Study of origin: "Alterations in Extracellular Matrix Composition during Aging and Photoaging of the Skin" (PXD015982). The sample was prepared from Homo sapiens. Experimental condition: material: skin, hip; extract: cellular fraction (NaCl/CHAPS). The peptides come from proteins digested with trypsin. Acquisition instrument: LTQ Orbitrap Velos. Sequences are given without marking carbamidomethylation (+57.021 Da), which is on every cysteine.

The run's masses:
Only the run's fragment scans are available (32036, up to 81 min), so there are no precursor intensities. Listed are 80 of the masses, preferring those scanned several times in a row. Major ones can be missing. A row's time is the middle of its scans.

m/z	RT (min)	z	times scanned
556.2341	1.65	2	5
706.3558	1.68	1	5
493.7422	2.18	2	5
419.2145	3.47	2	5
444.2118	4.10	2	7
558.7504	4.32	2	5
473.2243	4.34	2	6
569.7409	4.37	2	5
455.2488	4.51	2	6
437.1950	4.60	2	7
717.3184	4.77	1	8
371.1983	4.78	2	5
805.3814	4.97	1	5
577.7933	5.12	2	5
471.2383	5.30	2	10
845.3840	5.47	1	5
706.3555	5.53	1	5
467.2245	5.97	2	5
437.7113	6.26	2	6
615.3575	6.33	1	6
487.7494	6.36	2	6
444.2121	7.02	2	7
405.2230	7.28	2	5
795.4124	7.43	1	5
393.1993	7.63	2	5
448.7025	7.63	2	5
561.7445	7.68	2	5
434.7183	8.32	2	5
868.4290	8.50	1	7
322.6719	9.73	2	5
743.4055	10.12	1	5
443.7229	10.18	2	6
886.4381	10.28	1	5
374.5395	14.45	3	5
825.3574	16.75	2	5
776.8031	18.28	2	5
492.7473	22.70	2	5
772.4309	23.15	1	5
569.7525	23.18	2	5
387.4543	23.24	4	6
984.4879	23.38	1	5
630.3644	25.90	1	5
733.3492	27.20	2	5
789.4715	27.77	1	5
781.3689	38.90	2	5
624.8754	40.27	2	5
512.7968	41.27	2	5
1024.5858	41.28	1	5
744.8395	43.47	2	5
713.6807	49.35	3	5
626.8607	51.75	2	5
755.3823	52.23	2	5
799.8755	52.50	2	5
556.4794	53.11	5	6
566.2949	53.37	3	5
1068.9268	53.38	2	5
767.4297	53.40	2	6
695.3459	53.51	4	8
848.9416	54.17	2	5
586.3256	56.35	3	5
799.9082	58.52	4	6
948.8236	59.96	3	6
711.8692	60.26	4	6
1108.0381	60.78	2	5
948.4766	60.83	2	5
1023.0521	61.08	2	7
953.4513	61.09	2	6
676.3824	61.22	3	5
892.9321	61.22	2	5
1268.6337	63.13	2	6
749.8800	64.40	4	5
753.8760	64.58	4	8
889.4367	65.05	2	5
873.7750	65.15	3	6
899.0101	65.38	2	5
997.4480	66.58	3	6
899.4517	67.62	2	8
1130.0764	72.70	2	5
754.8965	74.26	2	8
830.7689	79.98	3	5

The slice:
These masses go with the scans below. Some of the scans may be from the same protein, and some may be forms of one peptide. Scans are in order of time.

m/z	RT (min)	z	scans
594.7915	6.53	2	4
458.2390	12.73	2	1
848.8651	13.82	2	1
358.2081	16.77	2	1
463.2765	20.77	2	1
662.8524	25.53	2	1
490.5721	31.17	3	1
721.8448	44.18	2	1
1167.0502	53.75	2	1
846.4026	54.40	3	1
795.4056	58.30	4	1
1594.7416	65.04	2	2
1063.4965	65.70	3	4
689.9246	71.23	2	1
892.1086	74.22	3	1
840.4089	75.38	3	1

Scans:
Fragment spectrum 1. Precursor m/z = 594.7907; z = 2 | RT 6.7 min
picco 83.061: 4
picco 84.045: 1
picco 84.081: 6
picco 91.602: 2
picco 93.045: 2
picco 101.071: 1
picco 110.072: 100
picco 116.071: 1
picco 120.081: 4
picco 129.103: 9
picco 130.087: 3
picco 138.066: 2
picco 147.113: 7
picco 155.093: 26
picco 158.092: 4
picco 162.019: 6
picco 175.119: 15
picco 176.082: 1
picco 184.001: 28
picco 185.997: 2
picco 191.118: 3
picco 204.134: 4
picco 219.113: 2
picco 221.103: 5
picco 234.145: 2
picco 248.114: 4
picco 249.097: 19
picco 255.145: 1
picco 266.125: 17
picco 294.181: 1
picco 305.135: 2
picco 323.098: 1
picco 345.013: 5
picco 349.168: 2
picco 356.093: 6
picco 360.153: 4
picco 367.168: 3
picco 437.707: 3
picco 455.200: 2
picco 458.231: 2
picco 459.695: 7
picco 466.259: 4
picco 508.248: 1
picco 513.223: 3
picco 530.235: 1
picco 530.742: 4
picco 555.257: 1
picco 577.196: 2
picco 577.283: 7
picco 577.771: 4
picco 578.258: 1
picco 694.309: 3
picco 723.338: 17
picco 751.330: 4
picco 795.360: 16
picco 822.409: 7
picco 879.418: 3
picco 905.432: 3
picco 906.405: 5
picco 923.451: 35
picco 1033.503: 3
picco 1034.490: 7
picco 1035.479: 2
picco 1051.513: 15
Candidate: HQNGIFSNGSK
Chance of being right: 98%
Protein: ADAMTS-like protein 1 (ADAMTSL1, Q8N6G6)
Fragment assignments:
y(1): 147.113
y(2): 234.145
y(9): 923.451
y(10): 1051.513
b(2): 266.125
b(6)++: 349.168
y(1)-H2O: 129.103
y(1)-NH3: 130.087
y(9)-H2O: 905.432
y(10)-H2O: 1033.503
y(10)-NH3: 1034.490
b(2)-H2O: 248.114
b(2)-NH3: 249.097
b(10)-NH3++: 513.223
imm. Q-NH3: 84.045
imm. K-NH3: 84.081
imm. Q: 101.071
imm. H: 110.072
imm. F: 120.081

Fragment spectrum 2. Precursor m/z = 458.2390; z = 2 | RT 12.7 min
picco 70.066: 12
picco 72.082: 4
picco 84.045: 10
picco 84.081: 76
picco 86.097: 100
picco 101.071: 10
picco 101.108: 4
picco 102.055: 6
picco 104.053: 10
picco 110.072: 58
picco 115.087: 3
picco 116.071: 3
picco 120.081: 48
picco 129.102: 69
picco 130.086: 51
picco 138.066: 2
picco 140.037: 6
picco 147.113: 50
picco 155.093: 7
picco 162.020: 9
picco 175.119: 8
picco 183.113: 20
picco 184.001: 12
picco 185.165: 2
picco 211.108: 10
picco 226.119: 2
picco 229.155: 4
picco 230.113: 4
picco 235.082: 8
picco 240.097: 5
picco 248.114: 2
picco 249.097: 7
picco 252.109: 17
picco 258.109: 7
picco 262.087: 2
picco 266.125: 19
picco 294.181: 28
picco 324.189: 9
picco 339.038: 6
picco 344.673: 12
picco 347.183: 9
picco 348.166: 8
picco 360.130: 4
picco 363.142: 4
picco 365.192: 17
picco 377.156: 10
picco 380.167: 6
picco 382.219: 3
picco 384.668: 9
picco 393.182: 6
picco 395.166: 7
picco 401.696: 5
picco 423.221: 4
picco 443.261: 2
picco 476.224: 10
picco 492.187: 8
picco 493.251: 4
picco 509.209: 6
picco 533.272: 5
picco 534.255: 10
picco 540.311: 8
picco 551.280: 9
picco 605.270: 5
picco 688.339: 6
Candidate: LNHQEFK
Chance of being right: 99%
Protein: Spectrin alpha chain, non-erythrocytic 1 (SPTAN1, Q13813)
Fragment assignments:
y(1): 147.113
y(2): 294.181
y(3): 423.221
y(4): 551.280
y(5): 688.339
y(5)++: 344.673
y(6)++: 401.696
b(3): 365.192
b(4): 493.251
y(1)-H2O: 129.102
y(1)-NH3: 130.086
y(4)-H2O: 533.272
y(4)-NH3: 534.255
y(6)-NH3++: 393.182
b(2)-NH3: 211.108
b(3)-H2O: 347.183
b(3)-NH3: 348.166
b(4)-NH3: 476.224
b(5)-NH3: 605.270
internal-QE-CO: 230.113
internal-QE-H2O: 240.097
internal-NH: 252.109
internal-QE: 258.109
internal-HQ: 266.125
internal-HQE-H2O: 377.156
internal-NHQ: 380.167
internal-HQE: 395.166
internal-NHQE: 509.209
imm. E-H2O: 84.045
imm. K-NH3: 84.081
imm. L/I: 86.097
imm. Q: 101.071
imm. K: 101.108
imm. E: 102.055
imm. H: 110.072
imm. F: 120.081

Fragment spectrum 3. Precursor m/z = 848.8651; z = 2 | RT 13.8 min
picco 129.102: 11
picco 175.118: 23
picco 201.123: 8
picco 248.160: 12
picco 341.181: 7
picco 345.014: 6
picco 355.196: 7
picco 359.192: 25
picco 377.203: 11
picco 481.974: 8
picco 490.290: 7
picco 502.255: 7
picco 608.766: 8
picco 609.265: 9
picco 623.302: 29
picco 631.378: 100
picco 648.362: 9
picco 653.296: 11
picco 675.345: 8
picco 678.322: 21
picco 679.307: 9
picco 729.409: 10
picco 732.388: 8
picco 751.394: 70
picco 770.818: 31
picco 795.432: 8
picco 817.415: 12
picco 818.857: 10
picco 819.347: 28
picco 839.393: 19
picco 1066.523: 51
Candidate: no confident match

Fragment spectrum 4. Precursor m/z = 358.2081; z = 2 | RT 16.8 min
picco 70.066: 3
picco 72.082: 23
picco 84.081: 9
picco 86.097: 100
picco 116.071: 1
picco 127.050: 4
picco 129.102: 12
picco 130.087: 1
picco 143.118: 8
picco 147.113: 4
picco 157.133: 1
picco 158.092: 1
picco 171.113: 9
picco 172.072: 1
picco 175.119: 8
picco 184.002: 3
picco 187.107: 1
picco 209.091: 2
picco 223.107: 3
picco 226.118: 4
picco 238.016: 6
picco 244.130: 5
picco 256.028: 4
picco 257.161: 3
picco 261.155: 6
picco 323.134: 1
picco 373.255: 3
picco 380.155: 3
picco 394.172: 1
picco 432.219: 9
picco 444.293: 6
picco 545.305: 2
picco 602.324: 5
Candidate: LGLGNNK
Chance of being right: 99%
Protein: Asporin (ASPN, Q9BXN1)
Fragment assignments:
y(1): 147.113
y(2): 261.155
y(4): 432.219
y(5): 545.305
y(6): 602.324
b(2): 171.113
y(1)-H2O: 129.102
y(1)-NH3: 130.087
y(2)-NH3: 244.130
a(2): 143.118
internal-GN: 172.072
imm. K-NH3: 84.081
imm. L/I: 86.097

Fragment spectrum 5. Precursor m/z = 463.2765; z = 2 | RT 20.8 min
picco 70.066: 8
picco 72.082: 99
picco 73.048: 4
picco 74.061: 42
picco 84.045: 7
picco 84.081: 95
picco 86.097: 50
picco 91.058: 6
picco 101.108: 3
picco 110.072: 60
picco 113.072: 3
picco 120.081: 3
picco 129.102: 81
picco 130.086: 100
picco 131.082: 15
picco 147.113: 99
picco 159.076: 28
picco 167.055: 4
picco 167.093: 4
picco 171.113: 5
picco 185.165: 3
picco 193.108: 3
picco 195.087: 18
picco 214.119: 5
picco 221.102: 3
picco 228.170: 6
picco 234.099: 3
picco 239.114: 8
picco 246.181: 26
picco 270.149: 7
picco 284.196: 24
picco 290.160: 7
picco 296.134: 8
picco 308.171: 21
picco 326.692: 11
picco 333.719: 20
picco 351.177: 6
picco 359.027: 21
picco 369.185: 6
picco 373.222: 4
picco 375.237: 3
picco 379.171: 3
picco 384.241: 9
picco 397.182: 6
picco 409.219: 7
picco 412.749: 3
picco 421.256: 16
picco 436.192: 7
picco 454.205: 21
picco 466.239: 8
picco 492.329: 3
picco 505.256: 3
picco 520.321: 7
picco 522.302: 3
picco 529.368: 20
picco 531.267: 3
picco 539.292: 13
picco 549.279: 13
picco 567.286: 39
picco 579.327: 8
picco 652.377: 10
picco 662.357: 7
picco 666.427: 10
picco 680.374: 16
Candidate: TGTHGLLVK
Chance of being right: 99%
Protein: Alpha-2-macroglobulin (A2M, P01023)
Fragment assignments:
y(1): 147.113
y(2): 246.181
y(5): 529.368
y(6): 666.427
y(6)++: 333.719
y(7)++: 384.241
y(8)++: 412.749
b(2): 159.076
b(4): 397.182
b(5): 454.205
b(6): 567.286
b(7): 680.374
y(1)-H2O: 129.102
y(1)-NH3: 130.086
y(2)-H2O: 228.170
y(7)-H2O++: 375.237
b(4)-H2O: 379.171
b(5)-H2O: 436.192
b(6)-H2O: 549.279
b(7)-H2O: 662.357
a(1): 74.061
a(2): 131.082
a(4): 369.185
a(6): 539.292
a(7): 652.377
internal-HG-CO: 167.093
internal-GL: 171.113
internal-HG: 195.087
internal-TH-H2O: 221.102
internal-TH: 239.114
internal-GLL: 284.196
internal-GTH: 296.134
internal-HGL: 308.171
internal-THGL: 409.219
internal-HGLL: 421.256
imm. V: 72.082
imm. K-NH3: 84.081
imm. L/I: 86.097
imm. K: 101.108
imm. H: 110.072

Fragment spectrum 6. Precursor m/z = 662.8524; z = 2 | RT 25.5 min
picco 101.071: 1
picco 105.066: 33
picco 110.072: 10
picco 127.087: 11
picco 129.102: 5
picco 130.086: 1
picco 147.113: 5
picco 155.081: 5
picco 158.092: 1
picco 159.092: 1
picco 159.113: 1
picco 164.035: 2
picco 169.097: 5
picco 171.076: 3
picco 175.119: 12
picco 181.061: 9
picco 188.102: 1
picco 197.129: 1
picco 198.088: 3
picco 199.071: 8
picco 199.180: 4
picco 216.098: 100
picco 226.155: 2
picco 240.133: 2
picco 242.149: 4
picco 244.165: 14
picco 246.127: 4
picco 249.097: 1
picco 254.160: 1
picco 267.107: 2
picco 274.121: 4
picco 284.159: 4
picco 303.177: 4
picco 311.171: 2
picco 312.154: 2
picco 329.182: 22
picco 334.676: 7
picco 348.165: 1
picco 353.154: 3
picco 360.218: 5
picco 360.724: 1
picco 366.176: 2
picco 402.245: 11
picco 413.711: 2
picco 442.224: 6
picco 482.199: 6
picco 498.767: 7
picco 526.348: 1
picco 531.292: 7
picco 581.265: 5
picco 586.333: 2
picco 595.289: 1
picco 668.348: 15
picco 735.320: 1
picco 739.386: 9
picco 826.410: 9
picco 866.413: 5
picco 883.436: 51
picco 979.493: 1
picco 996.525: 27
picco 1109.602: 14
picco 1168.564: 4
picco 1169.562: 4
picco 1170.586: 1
Candidate: SQLLGSAHEVQR
Chance of being right: 99%
Protein: Spectrin alpha chain, non-erythrocytic 1 (SPTAN1, Q13813)
Fragment assignments:
y(1): 175.119
y(2): 303.177
y(3): 402.245
y(4): 531.292
y(5): 668.348
y(6): 739.386
y(7): 826.410
y(7)++: 413.711
y(8): 883.436
y(8)++: 442.224
y(9): 996.525
y(9)++: 498.767
y(10): 1109.602
b(2): 216.098
b(3): 329.182
y(1)-NH3: 158.092
y(8)-NH3: 866.413
y(9)-NH3: 979.493
b(2)-H2O: 198.088
b(2)-NH3: 199.071
b(3)-H2O: 311.171
b(3)-NH3: 312.154
a(2): 188.102
internal-QL: 242.149
internal-HE-H2O: 249.097
internal-HE: 267.107
internal-HEV-H2O: 348.165
internal-GSAH: 353.154
internal-HEV: 366.176
imm. Q: 101.071
imm. H: 110.072

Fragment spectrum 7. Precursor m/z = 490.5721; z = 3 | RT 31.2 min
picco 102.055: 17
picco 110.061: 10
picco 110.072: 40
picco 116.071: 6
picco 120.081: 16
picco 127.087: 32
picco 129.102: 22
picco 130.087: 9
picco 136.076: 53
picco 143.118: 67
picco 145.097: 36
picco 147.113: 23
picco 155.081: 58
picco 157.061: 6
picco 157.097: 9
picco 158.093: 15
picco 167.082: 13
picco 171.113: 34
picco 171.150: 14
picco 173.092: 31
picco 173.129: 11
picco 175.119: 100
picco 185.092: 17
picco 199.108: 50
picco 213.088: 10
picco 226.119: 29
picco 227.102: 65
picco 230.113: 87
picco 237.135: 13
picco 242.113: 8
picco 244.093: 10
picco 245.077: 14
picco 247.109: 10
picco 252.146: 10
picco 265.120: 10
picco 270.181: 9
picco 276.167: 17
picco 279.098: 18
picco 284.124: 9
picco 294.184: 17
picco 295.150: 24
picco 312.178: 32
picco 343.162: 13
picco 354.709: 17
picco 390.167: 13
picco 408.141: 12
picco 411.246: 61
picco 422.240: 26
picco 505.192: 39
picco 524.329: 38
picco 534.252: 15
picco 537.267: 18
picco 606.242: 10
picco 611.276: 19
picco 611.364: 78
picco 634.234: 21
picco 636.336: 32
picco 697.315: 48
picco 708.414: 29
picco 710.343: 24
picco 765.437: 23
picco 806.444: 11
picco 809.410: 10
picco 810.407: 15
Candidate: PEYDEAGPSIVHR
Chance of being right: 99%
Protein: Actin, gamma-enteric smooth muscle (ACTG2, P63267)
Fragment assignments:
y(1): 175.119
y(2): 312.178
y(3): 411.246
y(4): 524.329
y(5): 611.364
y(6): 708.414
y(6)++: 354.709
y(7): 765.437
b(2): 227.102
b(3): 390.167
b(4): 505.192
b(5): 634.234
y(1)-NH3: 158.093
y(2)-NH3: 295.150
a(2): 199.108
a(5): 606.242
internal-GP-CO: 127.087
internal-GP: 155.081
internal-PS-CO: 157.097
internal-PS-H2O: 167.082
internal-PS: 185.092
internal-AGP: 226.119
internal-VH: 237.135
internal-GPS: 242.113
internal-DE: 245.077
internal-YD: 279.098
internal-EYD: 408.141
imm. E: 102.055
imm. H: 110.072
imm. Y: 136.076

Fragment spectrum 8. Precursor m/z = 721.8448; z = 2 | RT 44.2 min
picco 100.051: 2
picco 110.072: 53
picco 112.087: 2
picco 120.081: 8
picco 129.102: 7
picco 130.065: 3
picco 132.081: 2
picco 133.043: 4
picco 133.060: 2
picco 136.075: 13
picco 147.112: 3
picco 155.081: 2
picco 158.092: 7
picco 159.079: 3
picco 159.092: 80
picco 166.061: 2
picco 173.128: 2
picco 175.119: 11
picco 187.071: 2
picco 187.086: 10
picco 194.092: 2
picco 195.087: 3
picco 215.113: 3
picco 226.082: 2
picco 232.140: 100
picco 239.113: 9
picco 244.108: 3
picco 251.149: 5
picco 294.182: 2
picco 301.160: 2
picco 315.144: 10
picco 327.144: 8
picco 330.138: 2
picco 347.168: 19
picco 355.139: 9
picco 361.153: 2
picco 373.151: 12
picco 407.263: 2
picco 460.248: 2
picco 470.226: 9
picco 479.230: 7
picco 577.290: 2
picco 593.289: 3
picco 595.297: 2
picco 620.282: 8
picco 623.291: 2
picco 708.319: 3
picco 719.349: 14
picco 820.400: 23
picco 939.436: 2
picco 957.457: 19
Candidate: EGWIHTVCIN(+0.98)GR
Chance of being right: 99%
Protein: Complement factor H (CFH, P08603)
Fragment assignments:
y(1): 175.119
y(2): 232.140
y(3): 347.168
y(4): 460.248
y(5): 620.282
y(6): 719.349
y(7): 820.400
y(8): 957.457
y(8)++: 479.230
b(2): 187.071
b(3): 373.151
b(5): 623.291
y(1)-NH3: 158.092
y(2)-NH3: 215.113
y(3)-NH3: 330.138
y(8)-H2O++: 470.226
b(3)-H2O: 355.139
a(2): 159.079
a(5): 595.297
internal-HT: 239.113
internal-GW: 244.108
internal-IH: 251.149
internal-TVC: 361.153
imm. H: 110.072
imm. R-NH3: 112.087
imm. C(cam): 133.043
imm. W: 159.092

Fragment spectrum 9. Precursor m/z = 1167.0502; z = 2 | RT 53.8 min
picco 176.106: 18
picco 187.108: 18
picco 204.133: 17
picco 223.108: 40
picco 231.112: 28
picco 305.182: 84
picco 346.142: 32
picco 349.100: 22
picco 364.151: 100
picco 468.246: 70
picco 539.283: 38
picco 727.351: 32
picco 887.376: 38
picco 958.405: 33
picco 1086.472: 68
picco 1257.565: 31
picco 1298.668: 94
Candidate: FTDVATGSLGQGLGAACGMAYTGK
Chance of being right: 90%
Protein: Transketolase (TKT, P29401)
Fragment assignments:
y(2): 204.133
y(3): 305.182
y(4): 468.246
y(5): 539.283
y(7): 727.351
y(8): 887.376
y(9): 958.405
y(11): 1086.472
b(3): 364.151
y(2)-NH3: 187.108
b(2)-H2O: 231.112
b(3)-H2O: 346.142
internal-CGM: 349.100

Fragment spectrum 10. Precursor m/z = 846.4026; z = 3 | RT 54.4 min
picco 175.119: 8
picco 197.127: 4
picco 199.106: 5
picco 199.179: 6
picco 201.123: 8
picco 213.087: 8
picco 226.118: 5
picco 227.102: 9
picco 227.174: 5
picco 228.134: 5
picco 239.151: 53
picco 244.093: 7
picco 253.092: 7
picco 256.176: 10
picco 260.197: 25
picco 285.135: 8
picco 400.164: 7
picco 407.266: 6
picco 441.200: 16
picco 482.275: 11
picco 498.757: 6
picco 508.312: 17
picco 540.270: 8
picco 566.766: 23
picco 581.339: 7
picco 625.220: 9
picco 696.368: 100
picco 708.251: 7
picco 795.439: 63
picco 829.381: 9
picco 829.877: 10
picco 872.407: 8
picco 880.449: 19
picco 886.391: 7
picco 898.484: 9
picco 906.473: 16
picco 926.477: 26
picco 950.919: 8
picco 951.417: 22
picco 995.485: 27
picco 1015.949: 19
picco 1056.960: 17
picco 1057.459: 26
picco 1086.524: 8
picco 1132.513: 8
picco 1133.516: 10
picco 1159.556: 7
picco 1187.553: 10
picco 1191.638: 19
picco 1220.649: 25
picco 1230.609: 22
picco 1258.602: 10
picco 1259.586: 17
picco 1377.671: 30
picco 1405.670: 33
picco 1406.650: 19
Candidate: VRPEVDVMCTAFHDNEETFLK
Chance of being right: 90%
Protein: Albumin (ALB, P02768)
Fragment assignments:
y(2): 260.197
y(3): 407.266
y(4): 508.312
y(7): 880.449
y(8): 995.485
y(9): 1132.513
y(9)++: 566.766
b(2): 256.176
b(4): 482.275
b(5): 581.339
b(6): 696.368
b(7): 795.439
b(8): 926.477
b(9): 1086.524
b(10): 1187.553
b(11): 1258.602
b(12): 1405.670
b(14)++: 829.381
b(15)++: 886.391
b(16)++: 950.919
b(2)-NH3: 239.151
b(18)-H2O++: 1056.960
b(18)-NH3++: 1057.459
a(8): 898.484
a(10): 1159.556
a(12): 1377.671
internal-PE-CO: 199.106
internal-PE: 227.102
internal-NE: 244.093
internal-HD: 253.092
internal-FH: 285.135
internal-FHD: 400.164
internal-PEVD: 441.200
internal-PEVDV: 540.270
b(14)++ M+1: 829.877
y(9) M+1: 1133.516

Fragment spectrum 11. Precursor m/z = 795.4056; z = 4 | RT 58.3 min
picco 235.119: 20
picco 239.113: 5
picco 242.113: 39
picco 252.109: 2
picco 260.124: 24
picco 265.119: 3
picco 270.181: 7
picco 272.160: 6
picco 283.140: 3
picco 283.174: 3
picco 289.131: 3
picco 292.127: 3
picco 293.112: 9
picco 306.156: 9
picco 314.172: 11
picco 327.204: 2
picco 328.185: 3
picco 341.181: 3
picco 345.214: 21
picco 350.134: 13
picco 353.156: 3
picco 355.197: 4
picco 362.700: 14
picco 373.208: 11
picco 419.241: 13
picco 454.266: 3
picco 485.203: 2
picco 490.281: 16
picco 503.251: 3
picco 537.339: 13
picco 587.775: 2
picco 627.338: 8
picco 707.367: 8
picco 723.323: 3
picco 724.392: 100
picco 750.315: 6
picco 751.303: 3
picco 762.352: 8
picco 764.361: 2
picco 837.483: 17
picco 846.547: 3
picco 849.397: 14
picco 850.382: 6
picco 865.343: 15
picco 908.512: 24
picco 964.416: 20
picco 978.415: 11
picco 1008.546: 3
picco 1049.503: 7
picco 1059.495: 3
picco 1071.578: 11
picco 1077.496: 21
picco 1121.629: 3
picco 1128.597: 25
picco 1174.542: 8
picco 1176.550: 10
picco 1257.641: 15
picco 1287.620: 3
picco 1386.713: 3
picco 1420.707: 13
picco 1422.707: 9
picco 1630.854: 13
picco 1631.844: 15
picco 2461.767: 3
Candidate: no reliable match

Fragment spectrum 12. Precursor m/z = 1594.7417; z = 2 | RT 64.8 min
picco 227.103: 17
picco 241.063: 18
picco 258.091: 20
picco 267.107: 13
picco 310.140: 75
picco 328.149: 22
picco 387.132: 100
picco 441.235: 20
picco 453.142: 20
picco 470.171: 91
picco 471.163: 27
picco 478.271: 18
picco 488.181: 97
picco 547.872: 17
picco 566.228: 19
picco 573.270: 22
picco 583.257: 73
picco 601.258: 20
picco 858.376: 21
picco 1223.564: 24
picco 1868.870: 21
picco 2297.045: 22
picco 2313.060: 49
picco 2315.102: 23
Candidate: CPETLFQPSFIGMESAGIHETTYNSIMK
Chance of being right: 90%
Protein: Actin, gamma-enteric smooth muscle (ACTG2, P63267) (or a close relative)
Fragment assignments:
y(4): 478.271
y(10): 1223.564
y(17): 1868.870
y(21): 2313.060
b(2): 258.091
b(3): 387.132
b(4): 488.181
b(5): 601.258
b(4)-H2O: 470.171
b(5)-H2O: 583.257
b(7)-H2O: 858.376
a(5): 573.270
internal-PE: 227.103
internal-HE: 267.107
internal-PET-H2O: 310.140
internal-PET: 328.149
internal-PETL: 441.235

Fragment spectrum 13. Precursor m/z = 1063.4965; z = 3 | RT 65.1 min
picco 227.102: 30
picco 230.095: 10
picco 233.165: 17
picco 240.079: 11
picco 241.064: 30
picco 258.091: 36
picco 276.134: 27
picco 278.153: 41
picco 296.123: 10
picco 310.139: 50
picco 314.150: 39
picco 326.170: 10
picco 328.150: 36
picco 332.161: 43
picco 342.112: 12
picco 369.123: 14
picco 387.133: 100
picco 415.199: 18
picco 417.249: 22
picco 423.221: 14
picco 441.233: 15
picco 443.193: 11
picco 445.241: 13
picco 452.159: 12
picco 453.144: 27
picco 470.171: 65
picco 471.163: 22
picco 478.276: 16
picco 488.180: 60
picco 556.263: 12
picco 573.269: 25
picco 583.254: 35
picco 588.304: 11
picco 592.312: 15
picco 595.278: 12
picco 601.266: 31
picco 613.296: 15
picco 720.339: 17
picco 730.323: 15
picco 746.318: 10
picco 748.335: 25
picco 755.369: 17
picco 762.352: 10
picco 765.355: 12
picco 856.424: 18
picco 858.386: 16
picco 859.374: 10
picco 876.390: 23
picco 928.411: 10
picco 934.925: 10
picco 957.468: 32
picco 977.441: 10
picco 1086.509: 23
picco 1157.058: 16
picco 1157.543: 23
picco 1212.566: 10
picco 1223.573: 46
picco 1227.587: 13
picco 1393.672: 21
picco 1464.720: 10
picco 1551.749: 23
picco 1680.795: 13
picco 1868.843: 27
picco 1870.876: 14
The same neutral mass as scan 12, in a different charge state and at about the same time. The peaks in common include scan 12's b(2), b(3), b(4), b(5), y(4), y(10) and y(17).
Candidate: CPETLFQPSFIGMESAGIHETTYNSIMK
Chance of being right: 99%
Protein: Actin, gamma-enteric smooth muscle (ACTG2, P63267) (or a close relative)
Fragment assignments:
y(2): 278.153
y(4): 478.276
y(5): 592.312
y(6): 755.369
y(7): 856.424
y(8): 957.468
y(9): 1086.509
y(10): 1223.573
y(12): 1393.672
y(13): 1464.720
y(14): 1551.749
y(15): 1680.795
y(17): 1868.843
y(17)++: 934.925
y(21)++: 1157.058
b(2): 258.091
b(3): 387.133
b(4): 488.180
b(5): 601.266
b(6): 748.335
b(7): 876.390
y(22)-NH3++: 1212.566
b(2)-H2O: 240.079
b(3)-H2O: 369.123
b(4)-H2O: 470.171
b(5)-H2O: 583.254
b(6)-H2O: 730.323
b(7)-H2O: 858.386
b(7)-NH3: 859.374
a(2): 230.095
a(5): 573.269
a(6): 720.339
internal-PE: 227.102
internal-FQ: 276.134
internal-PET-H2O: 310.139
internal-PSF-H2O: 314.150
internal-PET: 328.150
internal-PSF: 332.161
internal-PETL: 441.233
internal-PSFI: 445.241
internal-PETLF: 588.304

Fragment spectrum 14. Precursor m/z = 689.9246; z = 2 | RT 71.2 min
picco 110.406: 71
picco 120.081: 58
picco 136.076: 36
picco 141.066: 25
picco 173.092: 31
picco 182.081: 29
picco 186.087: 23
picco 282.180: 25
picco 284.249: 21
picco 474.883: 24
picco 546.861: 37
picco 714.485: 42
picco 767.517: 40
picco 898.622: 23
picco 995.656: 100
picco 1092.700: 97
Candidate: GGATPPALLLLLSR
Chance of being right: 90%
Protein: Vacuolar protein sorting-associated protein 51 homolog (VPS51, Q9UID3)
Fragment assignments:
y(6): 714.485
y(8): 898.622
y(9): 995.656
y(10): 1092.700
y(10)++: 546.861
b(3): 186.087
internal-AT: 173.092
internal-PAL: 282.180

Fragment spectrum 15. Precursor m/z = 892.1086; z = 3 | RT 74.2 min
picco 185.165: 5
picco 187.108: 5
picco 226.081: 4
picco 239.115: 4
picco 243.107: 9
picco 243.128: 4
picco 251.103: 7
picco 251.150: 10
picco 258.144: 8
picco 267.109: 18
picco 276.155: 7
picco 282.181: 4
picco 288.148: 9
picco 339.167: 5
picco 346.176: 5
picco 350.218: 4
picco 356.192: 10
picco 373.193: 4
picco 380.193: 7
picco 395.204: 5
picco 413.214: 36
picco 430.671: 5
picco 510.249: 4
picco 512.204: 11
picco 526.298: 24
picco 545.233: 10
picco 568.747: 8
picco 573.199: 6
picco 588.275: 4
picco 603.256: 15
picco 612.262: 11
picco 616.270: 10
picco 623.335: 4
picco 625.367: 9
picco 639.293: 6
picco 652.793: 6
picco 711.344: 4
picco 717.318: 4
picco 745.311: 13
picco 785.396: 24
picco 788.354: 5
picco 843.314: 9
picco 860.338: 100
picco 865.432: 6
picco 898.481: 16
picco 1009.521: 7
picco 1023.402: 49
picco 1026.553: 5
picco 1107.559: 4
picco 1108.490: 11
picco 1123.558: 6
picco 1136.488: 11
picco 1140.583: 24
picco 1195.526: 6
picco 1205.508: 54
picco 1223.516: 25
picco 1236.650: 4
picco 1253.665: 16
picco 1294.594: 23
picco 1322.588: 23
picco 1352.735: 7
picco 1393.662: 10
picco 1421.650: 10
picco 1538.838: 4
Candidate: RMPCAEDYLSVVLNQLCVLHEK
Chance of being right: 99%
Protein: Albumin (ALB, P02768)
Fragment assignments:
y(2): 276.155
y(3): 413.214
y(4): 526.298
y(5): 625.367
y(6): 785.396
y(7): 898.481
y(9): 1140.583
y(10): 1253.665
y(11): 1352.735
y(13): 1538.838
b(2): 288.148
b(4): 545.233
b(5): 616.270
b(6): 745.311
b(7): 860.338
b(7)++: 430.671
b(8): 1023.402
b(8)++: 512.204
b(9): 1136.488
b(9)++: 568.747
b(10): 1223.516
b(10)++: 612.262
b(11): 1322.588
b(12): 1421.650
y(2)-H2O: 258.144
y(3)-H2O: 395.204
y(8)-NH3: 1009.521
y(9)-NH3: 1123.558
y(10)-NH3: 1236.650
b(7)-NH3: 843.314
b(10)-H2O: 1205.508
b(10)-H2O++: 603.256
b(11)-H2O++: 652.793
a(5): 588.275
a(6): 717.318
a(9): 1108.490
a(10): 1195.526
a(11): 1294.594
a(12): 1393.662
internal-SV: 187.108
internal-HE-CO: 239.115
internal-NQ: 243.107
internal-LH: 251.150
internal-HE: 267.109
internal-VLH: 350.218
internal-LNQ: 356.192
internal-LCV: 373.193
internal-LHE: 380.193
internal-CVLH: 510.249
internal-PCAED: 573.199

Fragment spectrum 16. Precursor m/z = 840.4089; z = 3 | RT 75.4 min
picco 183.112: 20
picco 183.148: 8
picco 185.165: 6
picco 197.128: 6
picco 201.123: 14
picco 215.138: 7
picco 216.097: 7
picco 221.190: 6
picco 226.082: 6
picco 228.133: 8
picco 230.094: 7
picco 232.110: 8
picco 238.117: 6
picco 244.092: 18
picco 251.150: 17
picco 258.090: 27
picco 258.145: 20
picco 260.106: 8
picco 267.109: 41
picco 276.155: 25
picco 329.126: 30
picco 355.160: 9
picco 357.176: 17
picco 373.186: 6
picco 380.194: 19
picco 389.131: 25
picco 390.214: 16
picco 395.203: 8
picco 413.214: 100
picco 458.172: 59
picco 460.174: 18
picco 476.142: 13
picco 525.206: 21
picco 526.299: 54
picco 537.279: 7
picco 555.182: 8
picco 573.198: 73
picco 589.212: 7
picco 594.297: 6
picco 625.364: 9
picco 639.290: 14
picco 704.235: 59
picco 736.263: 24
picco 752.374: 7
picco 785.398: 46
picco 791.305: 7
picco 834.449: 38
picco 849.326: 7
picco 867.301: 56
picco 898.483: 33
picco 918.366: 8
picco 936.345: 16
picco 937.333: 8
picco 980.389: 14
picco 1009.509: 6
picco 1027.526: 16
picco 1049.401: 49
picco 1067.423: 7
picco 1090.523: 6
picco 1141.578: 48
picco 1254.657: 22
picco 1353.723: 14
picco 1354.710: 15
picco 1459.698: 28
Compared with scan 15, this peptide measures about 155.10 Da lighter. Shared peaks include scan 15's y(2), y(3), y(4), y(5), y(6) and y(7).
Candidate: MPCAEDYLSVVLNQ(+0.98)LCVLHEK
Chance of being right: 70%
Also possible: MPCAEDYLSVVLN(+0.98)QLCVLHEK - 15%
Protein: Albumin (ALB, P02768)
Fragment assignments, taking the likeliest candidate:
y(2): 276.155
y(3): 413.214
y(4): 526.299
y(5): 625.364
y(6): 785.398
y(7): 898.483
y(8): 1027.526
y(9): 1141.578
y(10): 1254.657
y(11): 1353.723
b(3): 389.131
b(4): 460.174
b(5): 589.212
b(6): 704.235
b(7): 867.301
b(8): 980.389
b(9): 1067.423
y(2)-H2O: 258.145
y(3)-H2O: 395.203
y(8)-H2O: 1009.509
b(9)-H2O: 1049.401
internal-LS-H2O: 183.112
internal-LS: 201.123
internal-NQ(+0.98)-CO: 216.097
internal-LN: 228.133
internal-PC-CO: 230.094
internal-CV-CO: 232.110
internal-NQ(+0.98): 244.092
internal-LH: 251.150
internal-PC: 258.090
internal-CV: 260.106
internal-HE: 267.109
internal-PCA: 329.126
internal-LNQ(+0.98): 357.176
internal-LHE: 380.194
internal-PCAE: 458.172
internal-CAED: 476.142
internal-PCAED: 573.198
internal-PCAEDY: 736.263

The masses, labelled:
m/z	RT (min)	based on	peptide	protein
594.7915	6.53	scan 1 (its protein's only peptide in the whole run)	HQNGIFSNGSK	ADAMTSL1 (rests on one peptide)
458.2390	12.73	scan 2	LNHQEFK	SPTAN1
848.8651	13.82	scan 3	unknown	-
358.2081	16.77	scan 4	LGLGNNK	ASPN
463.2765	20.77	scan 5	TGTHGLLVK	A2M
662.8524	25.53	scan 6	SQLLGSAHEVQR	SPTAN1
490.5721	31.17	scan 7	PEYDEAGPSIVHR	ACTG2
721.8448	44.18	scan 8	EGWIHTVCIN(+0.98)GR	CFH
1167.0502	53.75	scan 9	FTDVATGSLGQGLGAACGMAYTGK	TKT
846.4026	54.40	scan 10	VRPEVDVMCTAFHDNEETFLK	ALB
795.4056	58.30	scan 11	unknown	-
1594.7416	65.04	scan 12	CPETLFQPSFIGMESAGIHETTYNSIMK	ACTG2 (or a close relative)
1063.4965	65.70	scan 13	CPETLFQPSFIGMESAGIHETTYNSIMK	ACTG2 (or a close relative)
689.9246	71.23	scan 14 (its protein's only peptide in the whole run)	GGATPPALLLLLSR	VPS51 (rests on one peptide)
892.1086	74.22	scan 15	RMPCAEDYLSVVLNQLCVLHEK	ALB
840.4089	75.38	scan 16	MPCAEDYLSVVLNQ(+0.98)LCVLHEK (site uncertain)	ALB

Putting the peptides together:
- Scans 2 and 6: 2 peptides of Spectrin alpha chain, non-erythrocytic 1 (SPTAN1, Q13813). These scans cover residues 1226-1237 and 2343-2349 of its 2472 residues.
- Scans 7, 12 and 13: 2 peptides of Actin, gamma-enteric smooth muscle (ACTG2, P63267). These scans cover residues 258-285 and 361-373 of its 376 residues. 1 of the peptides could also come from a close relative.
- Scans 10, 15 and 16: 3 peptides of Albumin (ALB, P02768). These scans cover residues 140-160 and 469-490 of its 609 residues.